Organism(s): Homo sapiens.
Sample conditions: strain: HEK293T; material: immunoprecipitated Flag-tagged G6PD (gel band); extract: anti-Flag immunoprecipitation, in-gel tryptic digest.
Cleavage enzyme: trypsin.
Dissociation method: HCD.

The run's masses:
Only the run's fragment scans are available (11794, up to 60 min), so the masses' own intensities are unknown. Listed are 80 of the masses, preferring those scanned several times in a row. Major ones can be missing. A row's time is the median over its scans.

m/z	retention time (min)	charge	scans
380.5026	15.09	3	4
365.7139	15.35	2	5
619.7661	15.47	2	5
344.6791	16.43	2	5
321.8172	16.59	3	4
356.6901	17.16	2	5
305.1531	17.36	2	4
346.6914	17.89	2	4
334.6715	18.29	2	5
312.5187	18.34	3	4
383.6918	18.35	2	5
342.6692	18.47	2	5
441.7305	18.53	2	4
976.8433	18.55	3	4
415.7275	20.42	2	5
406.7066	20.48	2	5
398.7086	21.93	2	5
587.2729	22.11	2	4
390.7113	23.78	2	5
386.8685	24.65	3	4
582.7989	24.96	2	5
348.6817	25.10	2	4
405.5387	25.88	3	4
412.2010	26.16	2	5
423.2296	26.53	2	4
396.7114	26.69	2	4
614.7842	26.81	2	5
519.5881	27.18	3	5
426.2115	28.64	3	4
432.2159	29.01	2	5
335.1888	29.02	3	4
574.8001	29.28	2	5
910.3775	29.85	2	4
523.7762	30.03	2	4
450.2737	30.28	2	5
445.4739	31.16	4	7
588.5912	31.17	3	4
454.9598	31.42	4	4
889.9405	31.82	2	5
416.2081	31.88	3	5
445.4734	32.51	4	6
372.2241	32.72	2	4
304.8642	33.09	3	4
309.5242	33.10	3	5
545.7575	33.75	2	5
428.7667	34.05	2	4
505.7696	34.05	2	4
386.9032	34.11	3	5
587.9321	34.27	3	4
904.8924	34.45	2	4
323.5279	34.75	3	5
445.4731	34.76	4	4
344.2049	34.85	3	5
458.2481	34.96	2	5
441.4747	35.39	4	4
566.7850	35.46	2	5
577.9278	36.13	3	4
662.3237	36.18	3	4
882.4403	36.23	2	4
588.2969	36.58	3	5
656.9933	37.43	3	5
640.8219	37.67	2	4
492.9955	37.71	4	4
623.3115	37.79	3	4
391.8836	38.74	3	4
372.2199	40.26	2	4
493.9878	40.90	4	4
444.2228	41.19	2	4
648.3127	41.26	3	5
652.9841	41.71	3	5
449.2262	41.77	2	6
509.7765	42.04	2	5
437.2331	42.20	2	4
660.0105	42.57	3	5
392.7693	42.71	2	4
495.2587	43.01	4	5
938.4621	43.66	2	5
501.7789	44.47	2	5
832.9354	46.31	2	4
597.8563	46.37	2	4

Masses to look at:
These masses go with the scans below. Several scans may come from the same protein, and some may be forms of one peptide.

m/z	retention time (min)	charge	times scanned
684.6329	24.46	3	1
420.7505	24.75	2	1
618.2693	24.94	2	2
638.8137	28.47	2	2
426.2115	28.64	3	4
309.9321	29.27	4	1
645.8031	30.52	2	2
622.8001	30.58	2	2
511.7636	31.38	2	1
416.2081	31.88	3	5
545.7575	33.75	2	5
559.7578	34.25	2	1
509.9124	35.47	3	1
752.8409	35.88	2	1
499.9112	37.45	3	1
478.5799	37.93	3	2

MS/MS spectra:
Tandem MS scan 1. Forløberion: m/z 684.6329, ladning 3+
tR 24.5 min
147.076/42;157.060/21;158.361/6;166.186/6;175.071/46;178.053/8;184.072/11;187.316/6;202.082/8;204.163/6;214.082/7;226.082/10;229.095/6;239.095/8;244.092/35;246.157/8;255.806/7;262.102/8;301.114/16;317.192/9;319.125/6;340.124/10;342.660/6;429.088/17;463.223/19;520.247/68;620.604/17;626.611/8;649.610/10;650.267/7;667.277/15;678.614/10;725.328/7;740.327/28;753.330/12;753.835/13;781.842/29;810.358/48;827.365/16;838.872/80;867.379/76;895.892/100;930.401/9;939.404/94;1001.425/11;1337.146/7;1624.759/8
Call: SSSGGGGGGGRFSSSSGYGGGSSR
Confidence in the match: 99%
Alternatives: none in contention
Ion assignments:
  147.076 a(2)
  157.060 b(2)-H2O
  175.071 b(2)
  184.072 internal SGG-H2O
  202.082 internal SGG
  244.092 b(3)-H2O
  262.102 b(3)
  301.114 b(4)-H2O
  319.125 b(4)
  463.223 y(5)
  520.247 y(6)
  626.611 y(22)+++
  678.614 precursor-H2O+++
  740.327 y(8)
  753.330 y(16)++
  753.835 y(16)++ isotope
  781.842 y(17)++
  810.358 y(18)++
  827.365 y(9)
  838.872 y(19)++
  867.379 y(20)++
  895.892 y(21)++
  930.401 y(22)-H2O++
  1001.425 y(11)

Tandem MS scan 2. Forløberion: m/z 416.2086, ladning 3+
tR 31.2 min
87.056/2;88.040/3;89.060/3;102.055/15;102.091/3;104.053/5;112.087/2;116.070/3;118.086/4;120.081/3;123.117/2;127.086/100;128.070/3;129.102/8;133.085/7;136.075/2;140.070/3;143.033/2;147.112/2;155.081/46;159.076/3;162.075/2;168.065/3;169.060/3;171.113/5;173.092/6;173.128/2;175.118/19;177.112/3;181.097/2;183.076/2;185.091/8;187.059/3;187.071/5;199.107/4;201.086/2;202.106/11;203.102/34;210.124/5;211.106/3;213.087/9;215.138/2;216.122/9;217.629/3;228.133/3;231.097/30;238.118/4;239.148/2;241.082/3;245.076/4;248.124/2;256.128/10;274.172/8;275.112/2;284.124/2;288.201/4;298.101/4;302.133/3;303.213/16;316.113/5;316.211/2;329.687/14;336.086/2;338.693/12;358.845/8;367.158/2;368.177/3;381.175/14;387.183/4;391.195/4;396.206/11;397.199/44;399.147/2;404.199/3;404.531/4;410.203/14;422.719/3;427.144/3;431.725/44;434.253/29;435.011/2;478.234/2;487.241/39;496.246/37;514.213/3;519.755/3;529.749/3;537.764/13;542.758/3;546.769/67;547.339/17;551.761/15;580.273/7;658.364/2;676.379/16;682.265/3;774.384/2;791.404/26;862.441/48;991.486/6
Call: GPTEADELMKR
Confidence in the match: 99%
Alternatives: none in contention
Ion assignments:
  88.040 imm D
  102.055 imm E
  104.053 imm M
  112.087 imm R-NH3
  127.086 a(2)
  155.081 b(2)
  159.076 internal AD-CO
  171.113 internal PT-CO
  173.092 internal EA-CO
  175.118 y(1)
  181.097 internal PT-H2O
  183.076 internal EA-H2O
  187.071 internal AD
  199.107 internal PT
  201.086 internal EA
  203.102 internal TE-CO
  213.087 internal TE-H2O
  217.629 y(3)++
  228.133 a(3)
  231.097 internal TE
  238.118 b(3)-H2O
  245.076 internal DE
  256.128 b(3)
  274.172 y(4)++
  284.124 internal TEA-H2O
  298.101 internal EAD-H2O
  302.133 internal TEA
  303.213 y(2)
  316.113 internal EAD
  329.687 y(5)-H2O++
  338.693 y(5)++
  367.158 b(4)-H2O
  396.206 y(6)++
  397.199 y(10)+++
  410.203 precursor-H2O+++
  422.719 y(7)-H2O++
  431.725 y(7)++
  434.253 y(3)
  487.241 y(8)-H2O++
  496.246 y(8)++
  514.213 internal PTEAD
  537.764 y(9)-H2O++
  546.769 y(9)++
  547.339 y(4)
  658.364 y(5)-H2O
  676.379 y(5)
  682.265 b(7)-H2O
  774.384 y(6)-NH3
  791.404 y(6)
  862.441 y(7)
  991.486 y(8)

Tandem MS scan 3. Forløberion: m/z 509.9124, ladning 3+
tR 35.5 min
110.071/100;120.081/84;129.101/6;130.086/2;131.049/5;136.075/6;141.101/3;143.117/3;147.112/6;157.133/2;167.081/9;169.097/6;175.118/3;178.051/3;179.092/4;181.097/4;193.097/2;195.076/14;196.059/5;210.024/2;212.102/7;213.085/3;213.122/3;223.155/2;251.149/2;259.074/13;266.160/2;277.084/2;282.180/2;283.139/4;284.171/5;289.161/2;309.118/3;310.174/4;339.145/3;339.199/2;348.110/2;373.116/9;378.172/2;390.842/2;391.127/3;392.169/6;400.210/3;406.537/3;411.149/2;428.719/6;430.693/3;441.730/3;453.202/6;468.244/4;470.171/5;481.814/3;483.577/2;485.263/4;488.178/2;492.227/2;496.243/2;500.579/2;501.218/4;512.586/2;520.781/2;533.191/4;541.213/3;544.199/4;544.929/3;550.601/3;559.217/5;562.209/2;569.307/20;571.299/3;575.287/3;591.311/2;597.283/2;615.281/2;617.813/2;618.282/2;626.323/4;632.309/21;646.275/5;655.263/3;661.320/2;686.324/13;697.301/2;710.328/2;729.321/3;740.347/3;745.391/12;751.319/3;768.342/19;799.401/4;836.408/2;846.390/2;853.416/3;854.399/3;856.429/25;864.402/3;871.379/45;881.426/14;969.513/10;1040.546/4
Call: EM(+15.99)NPALGIDC(+71.04)LHK
Confidence in the match: 75%
Alternatives: none in contention
Ion assignments:
  110.071 imm H
  129.101 y(1)-H2O
  130.086 y(1)-NH3
  147.112 y(1)
  213.085 b(2)-CH4SO
  259.074 b(2)-H2O
  266.160 y(2)-H2O
  277.084 b(2)
  282.180 internal PAL
  283.139 internal NPA
  284.171 y(2)
  339.199 internal PALG
  373.116 b(3)-H2O
  391.127 b(3)
  400.210 y(6)++
  428.719 y(7)++
  470.171 b(4)-H2O
  485.263 y(8)++
  488.178 b(4)
  520.781 y(9)++
  541.213 b(5)-H2O
  559.217 b(5)
  569.307 y(10)++
  571.299 y(4)
  617.813 y(11)-NH3++
  626.323 y(11)++
  655.263 b(6)-NH3
  686.324 y(5)
  729.321 b(7)
  799.401 y(6)
  856.429 y(7)
  969.513 y(8)
  1040.546 y(9)

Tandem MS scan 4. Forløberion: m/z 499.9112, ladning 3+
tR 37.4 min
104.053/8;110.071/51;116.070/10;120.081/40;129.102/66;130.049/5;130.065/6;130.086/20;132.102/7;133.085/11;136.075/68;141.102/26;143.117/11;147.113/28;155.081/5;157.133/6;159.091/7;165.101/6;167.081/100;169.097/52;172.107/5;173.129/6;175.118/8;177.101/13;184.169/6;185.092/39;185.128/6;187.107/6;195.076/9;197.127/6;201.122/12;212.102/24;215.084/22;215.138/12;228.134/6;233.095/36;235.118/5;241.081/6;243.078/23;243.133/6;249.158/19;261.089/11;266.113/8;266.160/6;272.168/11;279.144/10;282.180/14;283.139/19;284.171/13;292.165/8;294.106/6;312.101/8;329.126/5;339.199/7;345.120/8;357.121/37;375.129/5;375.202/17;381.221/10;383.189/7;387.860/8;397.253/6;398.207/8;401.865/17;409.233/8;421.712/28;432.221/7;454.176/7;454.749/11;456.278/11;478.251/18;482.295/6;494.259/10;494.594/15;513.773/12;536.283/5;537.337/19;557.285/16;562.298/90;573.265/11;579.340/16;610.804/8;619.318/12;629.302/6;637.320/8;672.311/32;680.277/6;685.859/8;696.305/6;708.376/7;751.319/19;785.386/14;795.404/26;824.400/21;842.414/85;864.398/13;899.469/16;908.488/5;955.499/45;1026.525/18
Call: EMNPALGIDC(+57.02)LHK
Confidence in the match: 99%
Alternatives: none in contention
Ion assignments:
  104.053 imm M
  110.071 imm H
  129.102 y(1)-H2O
  130.086 y(1)-NH3
  147.113 y(1)
  233.095 a(2)
  243.078 b(2)-H2O
  261.089 b(2)
  266.160 y(2)-H2O
  279.144 y(4)++
  282.180 internal PAL
  283.139 internal NPA
  284.171 y(2)
  339.199 internal PALG
  357.121 b(3)-H2O
  375.129 b(3)
  375.202 y(10)+++
  397.253 y(3)
  421.712 y(7)++
  454.176 b(4)-H2O
  478.251 y(8)++
  513.773 y(9)++
  557.285 y(4)
  562.298 y(10)++
  610.804 y(11)-NH3++
  619.318 y(11)++
  672.311 y(5)
  696.305 b(7)-NH3
  785.386 y(6)
  824.400 y(7)-H2O
  842.414 y(7)
  955.499 y(8)
  1026.525 y(9)

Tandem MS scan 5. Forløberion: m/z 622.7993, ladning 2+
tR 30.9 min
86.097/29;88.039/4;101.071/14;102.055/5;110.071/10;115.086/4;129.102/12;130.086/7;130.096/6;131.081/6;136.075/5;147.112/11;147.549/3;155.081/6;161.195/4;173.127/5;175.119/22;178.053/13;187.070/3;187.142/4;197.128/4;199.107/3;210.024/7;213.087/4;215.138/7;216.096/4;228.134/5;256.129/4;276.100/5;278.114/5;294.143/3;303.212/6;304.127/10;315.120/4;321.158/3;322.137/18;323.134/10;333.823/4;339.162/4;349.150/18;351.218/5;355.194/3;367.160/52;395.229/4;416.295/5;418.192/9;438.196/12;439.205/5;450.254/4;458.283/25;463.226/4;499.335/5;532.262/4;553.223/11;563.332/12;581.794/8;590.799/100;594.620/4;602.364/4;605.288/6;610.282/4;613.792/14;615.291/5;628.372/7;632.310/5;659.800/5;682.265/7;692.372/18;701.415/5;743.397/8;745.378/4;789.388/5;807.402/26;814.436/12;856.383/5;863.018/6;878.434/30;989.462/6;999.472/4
Against scan 2, the neutral mass is about 2.02 Da lighter. Recurring here: scan 2's b(2), b(3), y(1) and y(2). Shifted by that mass: that scan's y(8) to 989.462.
Call: GPTE(-18.01)ADELM(+15.99)KR
Confidence in the match: 85%
Alternatives: none in contention
Ion assignments:
  86.097 imm L/I
  88.039 imm D
  102.055 imm E
  155.081 b(2)
  175.119 y(1)
  228.134 a(3)
  256.129 b(3)
  303.212 y(2)
  349.150 b(4)-H2O
  367.160 b(4)
  438.196 b(5)
  499.335 y(4)-CH4SO
  553.223 b(6)
  563.332 y(4)
  590.799 precursor-CH4SO++
  613.792 precursor-H2O++
  628.372 y(5)-CH4SO
  682.265 b(7)
  692.372 y(5)
  743.397 y(6)-CH4SO
  789.388 y(6)-H2O
  807.402 y(6)
  814.436 y(7)-CH4SO
  878.434 y(7)
  989.462 y(8)

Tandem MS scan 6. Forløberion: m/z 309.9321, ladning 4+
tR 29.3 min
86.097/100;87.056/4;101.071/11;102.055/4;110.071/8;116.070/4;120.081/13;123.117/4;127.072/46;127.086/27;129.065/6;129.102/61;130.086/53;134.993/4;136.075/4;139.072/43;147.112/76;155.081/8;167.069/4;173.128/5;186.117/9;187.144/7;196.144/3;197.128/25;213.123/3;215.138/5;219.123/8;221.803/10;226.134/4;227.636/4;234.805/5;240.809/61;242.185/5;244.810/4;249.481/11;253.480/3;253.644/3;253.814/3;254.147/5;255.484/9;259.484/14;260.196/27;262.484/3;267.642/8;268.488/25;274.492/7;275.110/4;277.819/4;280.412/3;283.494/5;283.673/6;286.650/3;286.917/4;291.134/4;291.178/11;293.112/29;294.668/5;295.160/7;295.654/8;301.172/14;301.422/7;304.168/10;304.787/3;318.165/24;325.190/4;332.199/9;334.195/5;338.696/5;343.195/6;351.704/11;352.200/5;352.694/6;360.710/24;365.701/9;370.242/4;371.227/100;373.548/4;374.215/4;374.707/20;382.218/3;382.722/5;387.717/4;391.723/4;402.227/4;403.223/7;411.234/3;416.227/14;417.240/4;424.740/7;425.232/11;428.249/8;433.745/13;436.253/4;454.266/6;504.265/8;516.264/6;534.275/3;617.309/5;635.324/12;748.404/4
Call: GPNKHTLTQIK
Confidence in the match: 99%
Alternatives: none in contention
Ion assignments:
  86.097 imm L/I
  87.056 imm N
  101.071 imm Q
  110.071 imm H
  127.086 a(2)
  129.102 y(1)-H2O
  130.086 y(1)-NH3
  147.112 y(1)
  155.081 b(2)
  186.117 y(3)-NH3++
  187.144 internal TL-CO
  197.128 internal TL-H2O
  215.138 internal TL
  242.185 y(2)-H2O
  260.196 y(2)
  267.642 b(5)++
  318.165 b(6)++
  343.195 internal LTQ
  365.701 b(7)-H2O++
  370.242 y(3)-H2O
  371.227 y(3)-NH3
  374.707 b(7)++
  416.227 b(8)-H2O++
  425.232 b(8)++
  516.264 b(5)-H2O
  534.275 b(5)
  617.309 b(6)-H2O
  635.324 b(6)
  748.404 b(7)

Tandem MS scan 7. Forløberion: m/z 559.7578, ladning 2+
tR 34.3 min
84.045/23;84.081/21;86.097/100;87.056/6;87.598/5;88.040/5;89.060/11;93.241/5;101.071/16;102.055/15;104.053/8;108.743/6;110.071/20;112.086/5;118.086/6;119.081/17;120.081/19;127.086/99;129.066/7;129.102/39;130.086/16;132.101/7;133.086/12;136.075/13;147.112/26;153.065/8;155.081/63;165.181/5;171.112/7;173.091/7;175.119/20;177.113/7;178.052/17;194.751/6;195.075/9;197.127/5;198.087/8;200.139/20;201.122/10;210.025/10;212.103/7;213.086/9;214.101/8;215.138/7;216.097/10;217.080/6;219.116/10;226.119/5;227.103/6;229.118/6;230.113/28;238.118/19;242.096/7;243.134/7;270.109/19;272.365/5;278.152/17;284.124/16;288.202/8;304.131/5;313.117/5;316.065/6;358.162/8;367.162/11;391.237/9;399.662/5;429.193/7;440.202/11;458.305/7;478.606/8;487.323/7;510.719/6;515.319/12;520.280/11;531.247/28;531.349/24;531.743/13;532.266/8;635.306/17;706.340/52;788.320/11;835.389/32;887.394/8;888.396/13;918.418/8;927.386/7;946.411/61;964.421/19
Call: GPT(+27.99)EADELMK
Confidence in the match: 90%
Alternatives: none in contention
Ion assignments:
  84.045 imm E-H2O
  84.081 imm K-NH3
  86.097 imm L/I
  88.040 imm D
  102.055 imm E
  104.053 imm M
  127.086 a(2)
  129.102 y(1)-H2O
  130.086 y(1)-NH3
  147.112 y(1)
  155.081 b(2)
  215.138 internal EL-CO
  227.103 internal PT(+27.99)
  243.134 internal EL
  278.152 y(2)
  284.124 b(3)
  358.162 internal DEL
  391.237 y(3)
  520.280 y(4)
  531.247 y(9)++
  635.306 y(5)
  706.340 y(6)
  835.389 y(7)
  946.411 y(8)-H2O
  964.421 y(8)

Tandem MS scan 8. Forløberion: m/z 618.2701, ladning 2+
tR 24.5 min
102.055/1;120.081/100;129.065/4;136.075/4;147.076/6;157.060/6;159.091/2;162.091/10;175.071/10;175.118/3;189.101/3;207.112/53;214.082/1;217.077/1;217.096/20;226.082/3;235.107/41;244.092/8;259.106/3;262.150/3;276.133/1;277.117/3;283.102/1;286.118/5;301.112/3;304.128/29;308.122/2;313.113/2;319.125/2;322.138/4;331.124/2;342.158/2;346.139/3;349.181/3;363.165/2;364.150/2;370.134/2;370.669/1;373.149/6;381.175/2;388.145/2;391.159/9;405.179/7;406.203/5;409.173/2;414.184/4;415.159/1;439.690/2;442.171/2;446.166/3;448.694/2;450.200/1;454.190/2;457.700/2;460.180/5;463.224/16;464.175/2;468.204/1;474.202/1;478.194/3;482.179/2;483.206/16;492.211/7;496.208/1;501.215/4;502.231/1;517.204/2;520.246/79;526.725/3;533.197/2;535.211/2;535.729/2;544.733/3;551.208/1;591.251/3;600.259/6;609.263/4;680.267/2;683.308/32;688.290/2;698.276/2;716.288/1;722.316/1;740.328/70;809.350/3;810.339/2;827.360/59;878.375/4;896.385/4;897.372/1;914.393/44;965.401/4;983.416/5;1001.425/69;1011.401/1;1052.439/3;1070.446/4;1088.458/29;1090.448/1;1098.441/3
Compared with scan 1, the neutral mass is about 816.35 Da lighter. Recurring here: scan 1's y(5), y(6), y(8), y(9) and y(11).
Call: FSSSSGYGGGSSR
Confidence in the match: 99%
Alternatives: none in contention
Ion assignments:
  120.081 imm F
  136.075 imm Y
  147.076 internal SS-CO
  157.060 internal SS-H2O
  175.071 internal SS
  175.118 y(1)
  207.112 a(2)
  217.096 b(2)-H2O
  235.107 b(2)
  262.150 y(2)
  304.128 b(3)-H2O
  308.122 internal SGY
  319.125 internal SSSG
  322.138 b(3)
  342.158 y(7)++
  349.181 y(3)
  370.669 y(8)++
  381.175 a(4)
  391.159 b(4)-H2O
  405.179 y(9)-H2O++
  406.203 y(4)
  409.173 b(4)
  414.184 y(9)++
  448.694 y(10)-H2O++
  457.700 y(10)++
  463.224 y(5)
  478.194 b(5)-H2O
  492.211 y(11)-H2O++
  501.215 y(11)++
  502.231 y(6)-H2O
  520.246 y(6)
  535.211 b(6)-H2O
  535.729 y(12)-H2O++
  544.733 y(12)++
  609.263 precursor-H2O++
  683.308 y(7)
  688.290 a(7)
  698.276 b(7)-H2O
  716.288 b(7)
  722.316 y(8)-H2O
  740.328 y(8)
  809.350 y(9)-H2O
  810.339 y(9)-NH3
  827.360 y(9)
  896.385 y(10)-H2O
  897.372 y(10)-NH3
  914.393 y(10)
  983.416 y(11)-H2O
  1001.425 y(11)
  1070.446 y(12)-H2O
  1088.458 y(12)

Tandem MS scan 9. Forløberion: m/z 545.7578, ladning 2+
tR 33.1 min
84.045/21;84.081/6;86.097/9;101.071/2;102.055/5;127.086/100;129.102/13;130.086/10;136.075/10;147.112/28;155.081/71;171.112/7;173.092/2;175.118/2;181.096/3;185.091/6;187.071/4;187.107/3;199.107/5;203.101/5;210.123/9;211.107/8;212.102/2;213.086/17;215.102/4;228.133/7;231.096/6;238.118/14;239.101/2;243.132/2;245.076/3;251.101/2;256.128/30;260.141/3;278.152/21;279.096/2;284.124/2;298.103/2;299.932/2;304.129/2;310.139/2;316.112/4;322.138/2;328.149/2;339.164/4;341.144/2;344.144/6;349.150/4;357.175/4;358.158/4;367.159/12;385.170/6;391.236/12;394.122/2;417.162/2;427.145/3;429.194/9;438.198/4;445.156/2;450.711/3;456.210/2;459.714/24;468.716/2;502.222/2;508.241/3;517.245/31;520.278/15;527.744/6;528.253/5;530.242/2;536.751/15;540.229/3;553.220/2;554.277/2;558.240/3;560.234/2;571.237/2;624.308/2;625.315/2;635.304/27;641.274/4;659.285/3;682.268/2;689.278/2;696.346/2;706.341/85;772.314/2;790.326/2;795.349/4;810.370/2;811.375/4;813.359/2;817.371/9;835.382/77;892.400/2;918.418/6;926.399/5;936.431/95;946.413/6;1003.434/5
Compared with scan 7, this peptide measures about 28.00 Da lighter. Recurring here: that scan's b(2), y(1), y(2), y(3), y(4), y(5), y(6) and y(7). Moved by the same mass, divided by the ion's charge: scan 7's b(3) to 256.128, y(8) to 936.431, y(9)++ to 517.245.
Call: GPTEADELMK
Confidence in the match: 99%
Alternatives: none in contention
Ion assignments:
  84.045 imm E-H2O
  84.081 imm K-NH3
  86.097 imm L/I
  102.055 imm E
  127.086 a(2)
  129.102 y(1)-H2O
  130.086 y(1)-NH3
  147.112 y(1)
  155.081 b(2)
  171.112 internal PT-CO
  181.096 internal PT-H2O
  187.071 internal AD
  199.107 internal PT
  203.101 internal TE-CO
  213.086 internal TE-H2O
  228.133 a(3)
  231.096 internal TE
  238.118 b(3)-H2O
  243.132 internal EL
  245.076 internal DE
  256.128 b(3)
  260.141 y(2)-H2O
  278.152 y(2)
  298.103 internal EAD-H2O
  310.139 internal PTE-H2O
  316.112 internal EAD
  328.149 internal PTE
  357.175 a(4)
  358.158 internal DEL
  367.159 b(4)-H2O
  385.170 b(4)
  391.236 y(3)
  417.162 internal TEAD
  429.194 internal ADEL
  438.198 b(5)-H2O
  445.156 internal EADE
  456.210 b(5)
  459.714 y(8)-H2O++
  468.716 y(8)++
  508.241 y(9)-H2O++
  517.245 y(9)++
  520.278 y(4)
  536.751 precursor-H2O++
  553.220 b(6)-H2O
  571.237 b(6)
  635.304 y(5)
  682.268 b(7)-H2O
  706.341 y(6)
  795.349 b(8)-H2O
  813.359 b(8)
  817.371 y(7)-H2O
  835.382 y(7)
  918.418 y(8)-H2O
  936.431 y(8)

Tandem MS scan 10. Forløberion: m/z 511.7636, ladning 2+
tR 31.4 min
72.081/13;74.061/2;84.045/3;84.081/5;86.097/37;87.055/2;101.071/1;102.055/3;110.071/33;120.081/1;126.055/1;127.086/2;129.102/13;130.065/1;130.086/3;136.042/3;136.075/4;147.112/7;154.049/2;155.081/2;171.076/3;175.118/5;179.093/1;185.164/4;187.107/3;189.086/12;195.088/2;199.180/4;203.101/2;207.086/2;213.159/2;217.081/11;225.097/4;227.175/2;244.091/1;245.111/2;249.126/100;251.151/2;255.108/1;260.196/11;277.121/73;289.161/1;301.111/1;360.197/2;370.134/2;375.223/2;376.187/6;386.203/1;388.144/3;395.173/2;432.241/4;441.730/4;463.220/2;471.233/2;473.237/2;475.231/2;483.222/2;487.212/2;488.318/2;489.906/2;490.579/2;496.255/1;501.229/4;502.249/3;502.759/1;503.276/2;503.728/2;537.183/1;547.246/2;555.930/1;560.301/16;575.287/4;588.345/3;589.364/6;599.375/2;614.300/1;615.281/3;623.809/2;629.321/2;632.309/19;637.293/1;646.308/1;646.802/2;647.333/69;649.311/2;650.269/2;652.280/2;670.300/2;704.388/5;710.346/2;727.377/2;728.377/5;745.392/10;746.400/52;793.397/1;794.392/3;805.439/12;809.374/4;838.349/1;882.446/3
Call: M(+31.99)LVSGAGDIK
Confidence in the match: 85%
Alternatives: none in contention
Ion assignments:
  72.081 imm V
  84.081 imm K-NH3
  86.097 imm L/I
  129.102 y(1)-H2O
  130.086 y(1)-NH3
  136.042 a(1)
  147.112 y(1)
  185.164 internal LV-CO
  187.107 internal VS
  213.159 internal LV
  244.091 internal AGD
  249.126 a(2)
  260.196 y(2)
  277.121 b(2)
  301.111 internal GAGD
  375.223 y(3)
  376.187 b(3)
  432.241 y(4)
  463.220 b(4)
  502.759 precursor-H2O++
  503.276 y(5)
  560.301 y(6)
  629.321 y(7)-H2O
  647.333 y(7)
  746.400 y(8)

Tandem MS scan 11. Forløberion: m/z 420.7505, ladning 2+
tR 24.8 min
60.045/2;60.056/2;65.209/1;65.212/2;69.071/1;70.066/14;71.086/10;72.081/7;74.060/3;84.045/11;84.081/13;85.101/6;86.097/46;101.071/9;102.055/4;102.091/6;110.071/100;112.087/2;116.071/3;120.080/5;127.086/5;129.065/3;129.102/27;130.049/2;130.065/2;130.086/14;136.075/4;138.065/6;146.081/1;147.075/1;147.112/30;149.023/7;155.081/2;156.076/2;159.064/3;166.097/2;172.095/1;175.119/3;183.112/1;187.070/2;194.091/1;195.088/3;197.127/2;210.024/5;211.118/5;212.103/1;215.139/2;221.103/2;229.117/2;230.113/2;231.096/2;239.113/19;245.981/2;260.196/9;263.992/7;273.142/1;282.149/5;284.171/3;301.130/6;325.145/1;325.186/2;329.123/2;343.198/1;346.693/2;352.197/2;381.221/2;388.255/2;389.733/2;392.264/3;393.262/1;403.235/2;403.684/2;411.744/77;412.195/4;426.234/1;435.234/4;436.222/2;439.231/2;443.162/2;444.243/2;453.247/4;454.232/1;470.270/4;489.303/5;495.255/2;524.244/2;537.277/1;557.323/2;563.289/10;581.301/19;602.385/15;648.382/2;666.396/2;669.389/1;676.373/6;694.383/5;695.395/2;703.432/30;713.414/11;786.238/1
Against scan 6, this peptide measures about 396.21 Da lighter. Shared peaks include that scan's y(1) and y(2). Moved by the same mass: scan 6's b(6) to 239.113 (b(2) here), b(7) to 352.197 (b(3) here).
Call: HTLTQIK
Confidence in the match: 99%
Alternatives: none in contention
Ion assignments:
  74.060 imm T
  84.045 imm Q-NH3
  84.081 imm K-NH3
  86.097 imm L/I
  101.071 imm Q
  110.071 imm H
  129.102 y(1)-H2O
  130.086 y(1)-NH3
  147.112 y(1)
  197.127 internal TL-H2O
  211.118 a(2)
  212.103 internal TQ-H2O
  215.139 internal TL
  221.103 b(2)-H2O
  230.113 internal TQ
  239.113 b(2)
  260.196 y(2)
  282.149 b(5)-H2O++
  325.186 internal LTQ-H2O
  343.198 internal LTQ
  352.197 b(3)
  388.255 y(3)
  411.744 precursor-H2O++
  435.234 b(4)-H2O
  444.243 internal TLTQ
  453.247 b(4)
  489.303 y(4)
  563.289 b(5)-H2O
  581.301 b(5)
  602.385 y(5)
  676.373 b(6)-H2O
  694.383 b(6)
  703.432 y(6)

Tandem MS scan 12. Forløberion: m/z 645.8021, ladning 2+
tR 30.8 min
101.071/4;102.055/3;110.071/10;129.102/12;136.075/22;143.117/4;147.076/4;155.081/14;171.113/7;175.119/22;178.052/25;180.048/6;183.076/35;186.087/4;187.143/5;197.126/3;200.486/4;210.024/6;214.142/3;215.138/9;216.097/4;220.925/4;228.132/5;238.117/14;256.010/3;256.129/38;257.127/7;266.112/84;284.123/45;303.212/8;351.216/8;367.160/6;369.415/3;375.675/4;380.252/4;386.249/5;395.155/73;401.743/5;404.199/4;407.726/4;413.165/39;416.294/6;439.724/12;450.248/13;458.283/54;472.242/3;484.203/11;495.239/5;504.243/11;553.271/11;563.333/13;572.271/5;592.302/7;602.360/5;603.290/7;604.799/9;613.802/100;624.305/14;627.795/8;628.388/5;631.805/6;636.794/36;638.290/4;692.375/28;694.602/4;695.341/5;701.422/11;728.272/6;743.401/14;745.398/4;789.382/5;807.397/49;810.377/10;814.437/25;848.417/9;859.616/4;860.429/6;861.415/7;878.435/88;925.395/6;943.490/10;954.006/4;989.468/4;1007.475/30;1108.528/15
Relative to scan 5, this peptide measures about 46.01 Da heavier. Shared peaks include that scan's y(1), y(2), y(4), y(5), y(6) and y(7). Shifted by that mass: that scan's b(4) to 413.165, b(5) to 484.203, b(7) to 728.272.
Call: (+27.99)-GPTEADELM(+15.99)KR
Confidence in the match: 90%
Alternatives: none in contention
Ion assignments:
  102.055 imm E
  155.081 a(2)
  175.119 y(1)
  183.076 b(2)
  256.129 a(3)
  266.112 b(3)-H2O
  284.123 b(3)
  303.212 y(2)
  386.249 y(3)-CH4SO
  395.155 b(4)-H2O
  404.199 y(6)++
  407.726 y(7)-CH4SO++
  413.165 b(4)
  439.724 y(7)++
  450.248 y(3)
  472.242 y(8)-CH4SO++
  484.203 b(5)
  495.239 y(8)-H2O++
  504.243 y(8)++
  563.333 y(4)
  603.290 y(10)++
  613.802 precursor-CH4SO++
  636.794 precursor-H2O++
  692.375 y(5)
  728.272 b(7)
  743.401 y(6)-CH4SO
  789.382 y(6)-H2O
  807.397 y(6)
  814.437 y(7)-CH4SO
  860.429 y(7)-H2O
  861.415 y(7)-NH3
  878.435 y(7)
  989.468 y(8)-H2O
  1007.475 y(8)
  1108.528 y(9)

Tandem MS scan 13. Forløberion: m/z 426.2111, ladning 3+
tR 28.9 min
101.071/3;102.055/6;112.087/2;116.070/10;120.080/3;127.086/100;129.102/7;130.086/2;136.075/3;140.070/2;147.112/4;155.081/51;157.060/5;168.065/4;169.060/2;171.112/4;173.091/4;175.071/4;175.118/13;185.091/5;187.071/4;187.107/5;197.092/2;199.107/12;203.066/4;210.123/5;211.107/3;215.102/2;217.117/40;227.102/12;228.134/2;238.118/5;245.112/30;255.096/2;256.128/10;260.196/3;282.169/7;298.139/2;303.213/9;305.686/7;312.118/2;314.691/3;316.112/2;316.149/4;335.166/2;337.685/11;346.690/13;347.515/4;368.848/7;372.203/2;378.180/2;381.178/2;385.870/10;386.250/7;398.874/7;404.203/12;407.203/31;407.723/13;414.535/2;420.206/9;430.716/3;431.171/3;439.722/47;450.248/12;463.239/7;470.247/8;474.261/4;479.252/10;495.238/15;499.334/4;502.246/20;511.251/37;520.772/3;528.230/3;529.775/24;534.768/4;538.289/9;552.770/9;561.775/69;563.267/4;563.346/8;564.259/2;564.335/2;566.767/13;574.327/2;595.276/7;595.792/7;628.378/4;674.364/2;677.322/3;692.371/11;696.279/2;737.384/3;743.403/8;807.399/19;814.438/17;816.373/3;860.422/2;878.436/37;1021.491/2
Compared with scan 12, the neutral mass is about 13.98 Da lighter. Recurring here: that scan's y(1), y(2), y(3), y(5), y(6), y(6)++, y(7) and y(7)++.
Call: GPTE(+14.02)ADELM(+15.99)KR
Confidence in the match: 90%
Alternatives: none in contention
Ion assignments:
  102.055 imm E
  112.087 imm R-NH3
  127.086 a(2)
  155.081 b(2)
  171.112 internal PT-CO
  175.118 y(1)
  187.071 internal AD
  187.107 internal E(+14.02)A-CO
  197.092 internal E(+14.02)A-H2O
  199.107 internal PT
  215.102 internal E(+14.02)A
  217.117 y(3)-NH3++
  227.102 internal TE(+14.02)-H2O
  228.134 a(3)
  238.118 b(3)-H2O
  245.112 internal TE(+14.02)
  256.128 b(3)
  282.169 y(4)++
  298.139 internal TE(+14.02)A-H2O
  303.213 y(2)
  314.691 y(5)-CH4SO++
  316.112 internal ADE
  316.149 internal TE(+14.02)A
  337.685 y(5)-H2O++
  346.690 y(5)++
  372.203 y(6)-CH4SO++
  381.178 b(4)-H2O
  386.250 y(3)-CH4SO
  404.203 y(6)++
  407.203 y(10)+++
  407.723 y(7)-CH4SO++
  420.206 precursor-H2O+++
  430.716 y(7)-H2O++
  439.722 y(7)++
  450.248 y(3)
  479.252 y(8)-CH4SO++
  499.334 y(4)-CH4SO
  502.246 y(8)-H2O++
  511.251 y(8)++
  528.230 internal PTE(+14.02)AD
  529.775 y(9)-CH4SO++
  552.770 y(9)-H2O++
  561.775 y(9)++
  628.378 y(5)-CH4SO
  674.364 y(5)-H2O
  692.371 y(5)
  696.279 b(7)-H2O
  743.403 y(6)-CH4SO
  807.399 y(6)
  814.438 y(7)-CH4SO
  860.422 y(7)-H2O
  878.436 y(7)
  1021.491 y(8)

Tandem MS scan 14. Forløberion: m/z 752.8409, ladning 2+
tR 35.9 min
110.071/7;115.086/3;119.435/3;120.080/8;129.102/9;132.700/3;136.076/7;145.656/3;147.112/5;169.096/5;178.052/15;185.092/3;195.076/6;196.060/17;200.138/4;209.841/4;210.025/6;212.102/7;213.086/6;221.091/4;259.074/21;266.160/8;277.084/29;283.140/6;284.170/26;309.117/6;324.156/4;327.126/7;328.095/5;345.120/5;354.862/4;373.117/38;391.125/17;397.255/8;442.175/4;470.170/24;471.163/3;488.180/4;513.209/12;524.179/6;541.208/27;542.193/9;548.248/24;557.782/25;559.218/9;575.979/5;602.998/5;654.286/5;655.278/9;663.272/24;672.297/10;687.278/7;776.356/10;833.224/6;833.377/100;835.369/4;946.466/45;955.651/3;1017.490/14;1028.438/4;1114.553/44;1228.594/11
Compared with scan 4, this peptide measures about 6.96 Da heavier. Shared peaks include scan 4's y(1), y(2) and y(3).
Call: EM(+15.99)NPALGIDC(+47.98)LHK
Confidence in the match: 90%
Alternatives: none in contention
Ion assignments:
  110.071 imm H
  129.102 y(1)-H2O
  147.112 y(1)
  169.096 internal PA
  212.102 internal NP
  213.086 b(2)-CH4SO
  259.074 b(2)-H2O
  266.160 y(2)-H2O
  277.084 b(2)
  283.140 internal NPA
  284.170 y(2)
  327.126 b(3)-CH4SO
  373.117 b(3)-H2O
  391.125 b(3)
  397.255 y(3)
  470.170 b(4)-H2O
  488.180 b(4)
  541.208 b(5)-H2O
  542.193 b(5)-NH3
  548.248 y(4)
  557.782 y(10)++
  559.218 b(5)
  654.286 b(6)-H2O
  655.278 b(6)-NH3
  663.272 y(5)
  672.297 b(6)
  776.356 y(6)
  833.377 y(7)
  946.466 y(8)
  1017.490 y(9)
  1114.553 y(10)
  1228.594 y(11)

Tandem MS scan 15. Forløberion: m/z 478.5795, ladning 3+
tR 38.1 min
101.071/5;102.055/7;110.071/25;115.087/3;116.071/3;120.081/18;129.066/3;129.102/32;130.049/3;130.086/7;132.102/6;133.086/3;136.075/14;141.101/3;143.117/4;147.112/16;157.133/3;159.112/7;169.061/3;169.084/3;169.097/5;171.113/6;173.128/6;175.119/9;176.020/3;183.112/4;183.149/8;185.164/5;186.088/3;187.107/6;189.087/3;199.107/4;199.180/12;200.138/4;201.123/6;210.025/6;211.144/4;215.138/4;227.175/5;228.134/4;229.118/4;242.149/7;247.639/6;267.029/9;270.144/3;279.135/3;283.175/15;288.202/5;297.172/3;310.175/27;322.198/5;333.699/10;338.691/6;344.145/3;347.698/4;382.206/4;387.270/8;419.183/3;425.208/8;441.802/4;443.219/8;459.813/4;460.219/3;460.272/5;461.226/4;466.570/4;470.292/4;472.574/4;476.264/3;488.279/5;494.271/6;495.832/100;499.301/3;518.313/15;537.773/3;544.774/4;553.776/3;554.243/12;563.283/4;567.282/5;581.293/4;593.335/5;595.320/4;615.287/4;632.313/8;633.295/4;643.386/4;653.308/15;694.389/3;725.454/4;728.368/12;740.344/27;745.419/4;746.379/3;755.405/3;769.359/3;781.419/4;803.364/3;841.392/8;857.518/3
Call: HKLDVTSVEDYK
Confidence in the match: 99%
Alternatives: none in contention
Ion assignments:
  102.055 imm E
  110.071 imm H
  129.102 y(1)-H2O
  130.086 y(1)-NH3
  136.075 imm Y
  147.112 y(1)
  247.639 b(4)++
  297.172 b(5)++
  310.175 y(2)
  338.691 b(6)-H2O++
  344.145 internal VED
  347.698 b(6)++
  382.206 b(7)-H2O++
  425.208 y(3)
  472.574 precursor-H2O+++
  476.264 b(4)-H2O
  494.271 b(4)
  553.776 b(10)-H2O++
  554.243 y(4)
  593.335 b(5)
  653.308 y(5)
  694.389 b(6)
  740.344 y(6)
  781.419 b(7)
  841.392 y(7)

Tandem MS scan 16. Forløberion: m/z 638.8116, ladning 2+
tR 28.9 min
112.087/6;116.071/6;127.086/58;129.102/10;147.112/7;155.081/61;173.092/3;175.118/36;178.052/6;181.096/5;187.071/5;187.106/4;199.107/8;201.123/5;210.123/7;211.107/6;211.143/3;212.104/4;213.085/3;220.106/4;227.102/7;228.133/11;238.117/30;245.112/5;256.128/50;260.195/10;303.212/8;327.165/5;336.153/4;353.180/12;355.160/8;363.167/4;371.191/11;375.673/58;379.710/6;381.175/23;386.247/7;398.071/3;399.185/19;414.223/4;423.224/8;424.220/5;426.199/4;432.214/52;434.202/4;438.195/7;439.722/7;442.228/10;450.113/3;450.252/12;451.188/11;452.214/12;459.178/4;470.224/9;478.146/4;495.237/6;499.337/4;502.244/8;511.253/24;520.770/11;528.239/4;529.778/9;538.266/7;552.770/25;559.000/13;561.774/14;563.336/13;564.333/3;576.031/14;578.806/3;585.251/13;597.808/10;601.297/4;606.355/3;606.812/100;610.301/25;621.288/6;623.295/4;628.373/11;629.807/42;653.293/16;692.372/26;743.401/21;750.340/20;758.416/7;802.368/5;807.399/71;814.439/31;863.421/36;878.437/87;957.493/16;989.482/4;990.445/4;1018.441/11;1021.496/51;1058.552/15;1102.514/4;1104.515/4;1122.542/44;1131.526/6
The same neutral mass as scan 13, in a different charge state and at about the same time. The peaks in common include that scan's y(3), y(5), y(6), y(7), y(7)++, y(8), y(8)++ and y(9)++.
Call: GPTE(+14.02)ADELM(+15.99)KR
Confidence in the match: 90%
Alternatives: none in contention
Ion assignments:
  112.087 imm R-NH3
  127.086 a(2)
  155.081 b(2)
  175.118 y(1)
  181.096 internal PT-H2O
  187.071 internal AD
  199.107 internal PT
  227.102 internal TE(+14.02)-H2O
  228.133 a(3)
  238.117 b(3)-H2O
  245.112 internal TE(+14.02)
  256.128 b(3)
  303.212 y(2)
  371.191 a(4)
  381.175 b(4)-H2O
  386.247 y(3)-CH4SO
  399.185 b(4)
  439.722 y(7)++
  442.228 a(5)
  450.252 y(3)
  452.214 b(5)-H2O
  470.224 b(5)
  499.337 y(4)-CH4SO
  502.244 y(8)-H2O++
  511.253 y(8)++
  529.778 y(9)-CH4SO++
  552.770 y(9)-H2O++
  561.774 y(9)++
  563.336 y(4)
  585.251 b(6)
  601.297 y(10)-H2O++
  606.812 precursor-CH4SO++
  610.301 y(10)++
  628.373 y(5)-CH4SO
  629.807 precursor-H2O++
  692.372 y(5)
  743.401 y(6)-CH4SO
  807.399 y(6)
  814.439 y(7)-CH4SO
  878.437 y(7)
  957.493 y(8)-CH4SO
  1021.496 y(8)
  1102.514 b(10)
  1122.542 y(9)

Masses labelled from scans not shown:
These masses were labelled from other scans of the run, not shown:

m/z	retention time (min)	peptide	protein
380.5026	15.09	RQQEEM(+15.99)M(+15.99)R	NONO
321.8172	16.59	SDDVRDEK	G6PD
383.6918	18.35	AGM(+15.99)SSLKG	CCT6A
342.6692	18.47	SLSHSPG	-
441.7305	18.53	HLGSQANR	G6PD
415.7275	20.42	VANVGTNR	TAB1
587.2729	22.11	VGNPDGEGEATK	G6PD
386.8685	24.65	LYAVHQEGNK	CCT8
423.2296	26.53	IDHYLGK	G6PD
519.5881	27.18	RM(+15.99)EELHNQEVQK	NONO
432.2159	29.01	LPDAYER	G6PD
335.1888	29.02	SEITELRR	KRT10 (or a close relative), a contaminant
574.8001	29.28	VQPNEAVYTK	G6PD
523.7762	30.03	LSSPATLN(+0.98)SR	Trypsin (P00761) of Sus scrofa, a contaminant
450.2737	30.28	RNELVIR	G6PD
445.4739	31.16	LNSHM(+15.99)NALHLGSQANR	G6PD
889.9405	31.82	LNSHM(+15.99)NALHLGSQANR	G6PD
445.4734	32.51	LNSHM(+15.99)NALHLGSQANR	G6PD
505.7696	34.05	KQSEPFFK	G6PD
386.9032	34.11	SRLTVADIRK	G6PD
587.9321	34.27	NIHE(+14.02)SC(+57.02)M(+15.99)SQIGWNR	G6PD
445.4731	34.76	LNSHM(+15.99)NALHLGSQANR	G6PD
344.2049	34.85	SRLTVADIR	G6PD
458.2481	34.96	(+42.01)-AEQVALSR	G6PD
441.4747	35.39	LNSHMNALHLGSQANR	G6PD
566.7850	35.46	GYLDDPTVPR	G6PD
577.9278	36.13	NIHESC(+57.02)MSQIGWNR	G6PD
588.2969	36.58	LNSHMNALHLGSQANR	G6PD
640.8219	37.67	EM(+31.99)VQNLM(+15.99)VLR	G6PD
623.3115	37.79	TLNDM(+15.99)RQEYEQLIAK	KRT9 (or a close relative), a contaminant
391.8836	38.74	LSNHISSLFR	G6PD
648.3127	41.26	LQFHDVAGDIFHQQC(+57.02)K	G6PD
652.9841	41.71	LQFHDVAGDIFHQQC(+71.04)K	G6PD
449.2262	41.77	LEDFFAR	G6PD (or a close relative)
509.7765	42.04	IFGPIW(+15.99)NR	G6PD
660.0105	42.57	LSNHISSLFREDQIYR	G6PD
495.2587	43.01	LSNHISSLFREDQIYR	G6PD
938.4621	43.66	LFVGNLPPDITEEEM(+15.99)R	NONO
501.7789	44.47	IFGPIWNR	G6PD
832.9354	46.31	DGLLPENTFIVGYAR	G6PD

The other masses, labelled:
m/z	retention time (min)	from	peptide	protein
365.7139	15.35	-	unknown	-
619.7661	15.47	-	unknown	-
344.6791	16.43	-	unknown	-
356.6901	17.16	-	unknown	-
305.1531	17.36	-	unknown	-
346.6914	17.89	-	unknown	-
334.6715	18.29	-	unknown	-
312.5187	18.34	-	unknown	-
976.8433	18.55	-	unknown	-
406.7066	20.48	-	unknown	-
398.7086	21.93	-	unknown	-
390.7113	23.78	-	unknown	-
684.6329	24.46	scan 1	SSSGGGGGGGRFSSSSGYGGGSSR	KRT9 (or a close relative), a contaminant
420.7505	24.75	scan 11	HTLTQIK	CCT6A
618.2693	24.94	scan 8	FSSSSGYGGGSSR	KRT9 (or a close relative), a contaminant
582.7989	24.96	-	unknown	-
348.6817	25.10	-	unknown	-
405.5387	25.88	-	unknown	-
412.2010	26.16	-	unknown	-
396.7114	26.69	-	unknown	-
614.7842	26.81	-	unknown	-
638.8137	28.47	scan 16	GPTE(+14.02)ADELM(+15.99)KR	G6PD
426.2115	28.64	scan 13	GPTE(+14.02)ADELM(+15.99)KR	G6PD
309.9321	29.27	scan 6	GPNKHTLTQIK	CCT6A
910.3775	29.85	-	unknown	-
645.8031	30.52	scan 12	(+27.99)-GPTEADELM(+15.99)KR	G6PD
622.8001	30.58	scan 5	GPTE(-18.01)ADELM(+15.99)KR	G6PD
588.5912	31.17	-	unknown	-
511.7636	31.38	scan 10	M(+31.99)LVSGAGDIK	CCT6A (or a close relative)
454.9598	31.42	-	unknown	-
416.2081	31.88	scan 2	GPTEADELMKR	G6PD
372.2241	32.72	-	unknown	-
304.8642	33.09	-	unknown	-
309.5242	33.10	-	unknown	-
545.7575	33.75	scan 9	GPTEADELMK	G6PD
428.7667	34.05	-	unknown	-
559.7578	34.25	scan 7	GPT(+27.99)EADELMK	G6PD
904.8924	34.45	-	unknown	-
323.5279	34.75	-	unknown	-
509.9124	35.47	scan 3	EM(+15.99)NPALGIDC(+71.04)LHK (uncertain)	CCT5, if the peptide is right
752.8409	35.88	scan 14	EM(+15.99)NPALGIDC(+47.98)LHK	CCT5
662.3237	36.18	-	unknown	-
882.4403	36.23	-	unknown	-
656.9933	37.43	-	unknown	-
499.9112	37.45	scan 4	EMNPALGIDC(+57.02)LHK	CCT5
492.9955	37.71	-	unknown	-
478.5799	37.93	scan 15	HKLDVTSVEDYK	CCT5
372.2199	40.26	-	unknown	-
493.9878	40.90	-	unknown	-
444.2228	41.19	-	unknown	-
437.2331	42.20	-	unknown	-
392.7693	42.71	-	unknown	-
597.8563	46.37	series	probably a PEG-type polymer or detergent, in a series 44.026 Da apart in neutral mass	-

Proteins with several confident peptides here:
- Scans 1 and 8: 2 peptides of Keratin, type I cytoskeletal 9 (KRT9, P35527), a common contaminant. These scans cover residues 36-59 of its 623 residues.
- Scans 2, 5, 7, 9, 12, 13 and 16: 2 peptides of Glucose-6-phosphate 1-dehydrogenase (G6PD, P11413). These scans cover residues 488-498 of its 515 residues.
- Scans 4, 14 and 15: 2 peptides of T-complex protein 1 subunit epsilon (CCT5, P48643). These scans cover residues 264-275 and 484-496 of its 541 residues. Scan 3 may belong here too.
- Scans 6, 10 and 11: 3 peptides of T-complex protein 1 subunit zeta (CCT6A, P40227). These scans cover residues 46-55 and 378-388 of its 531 residues. 1 of the peptides could also come from a close relative.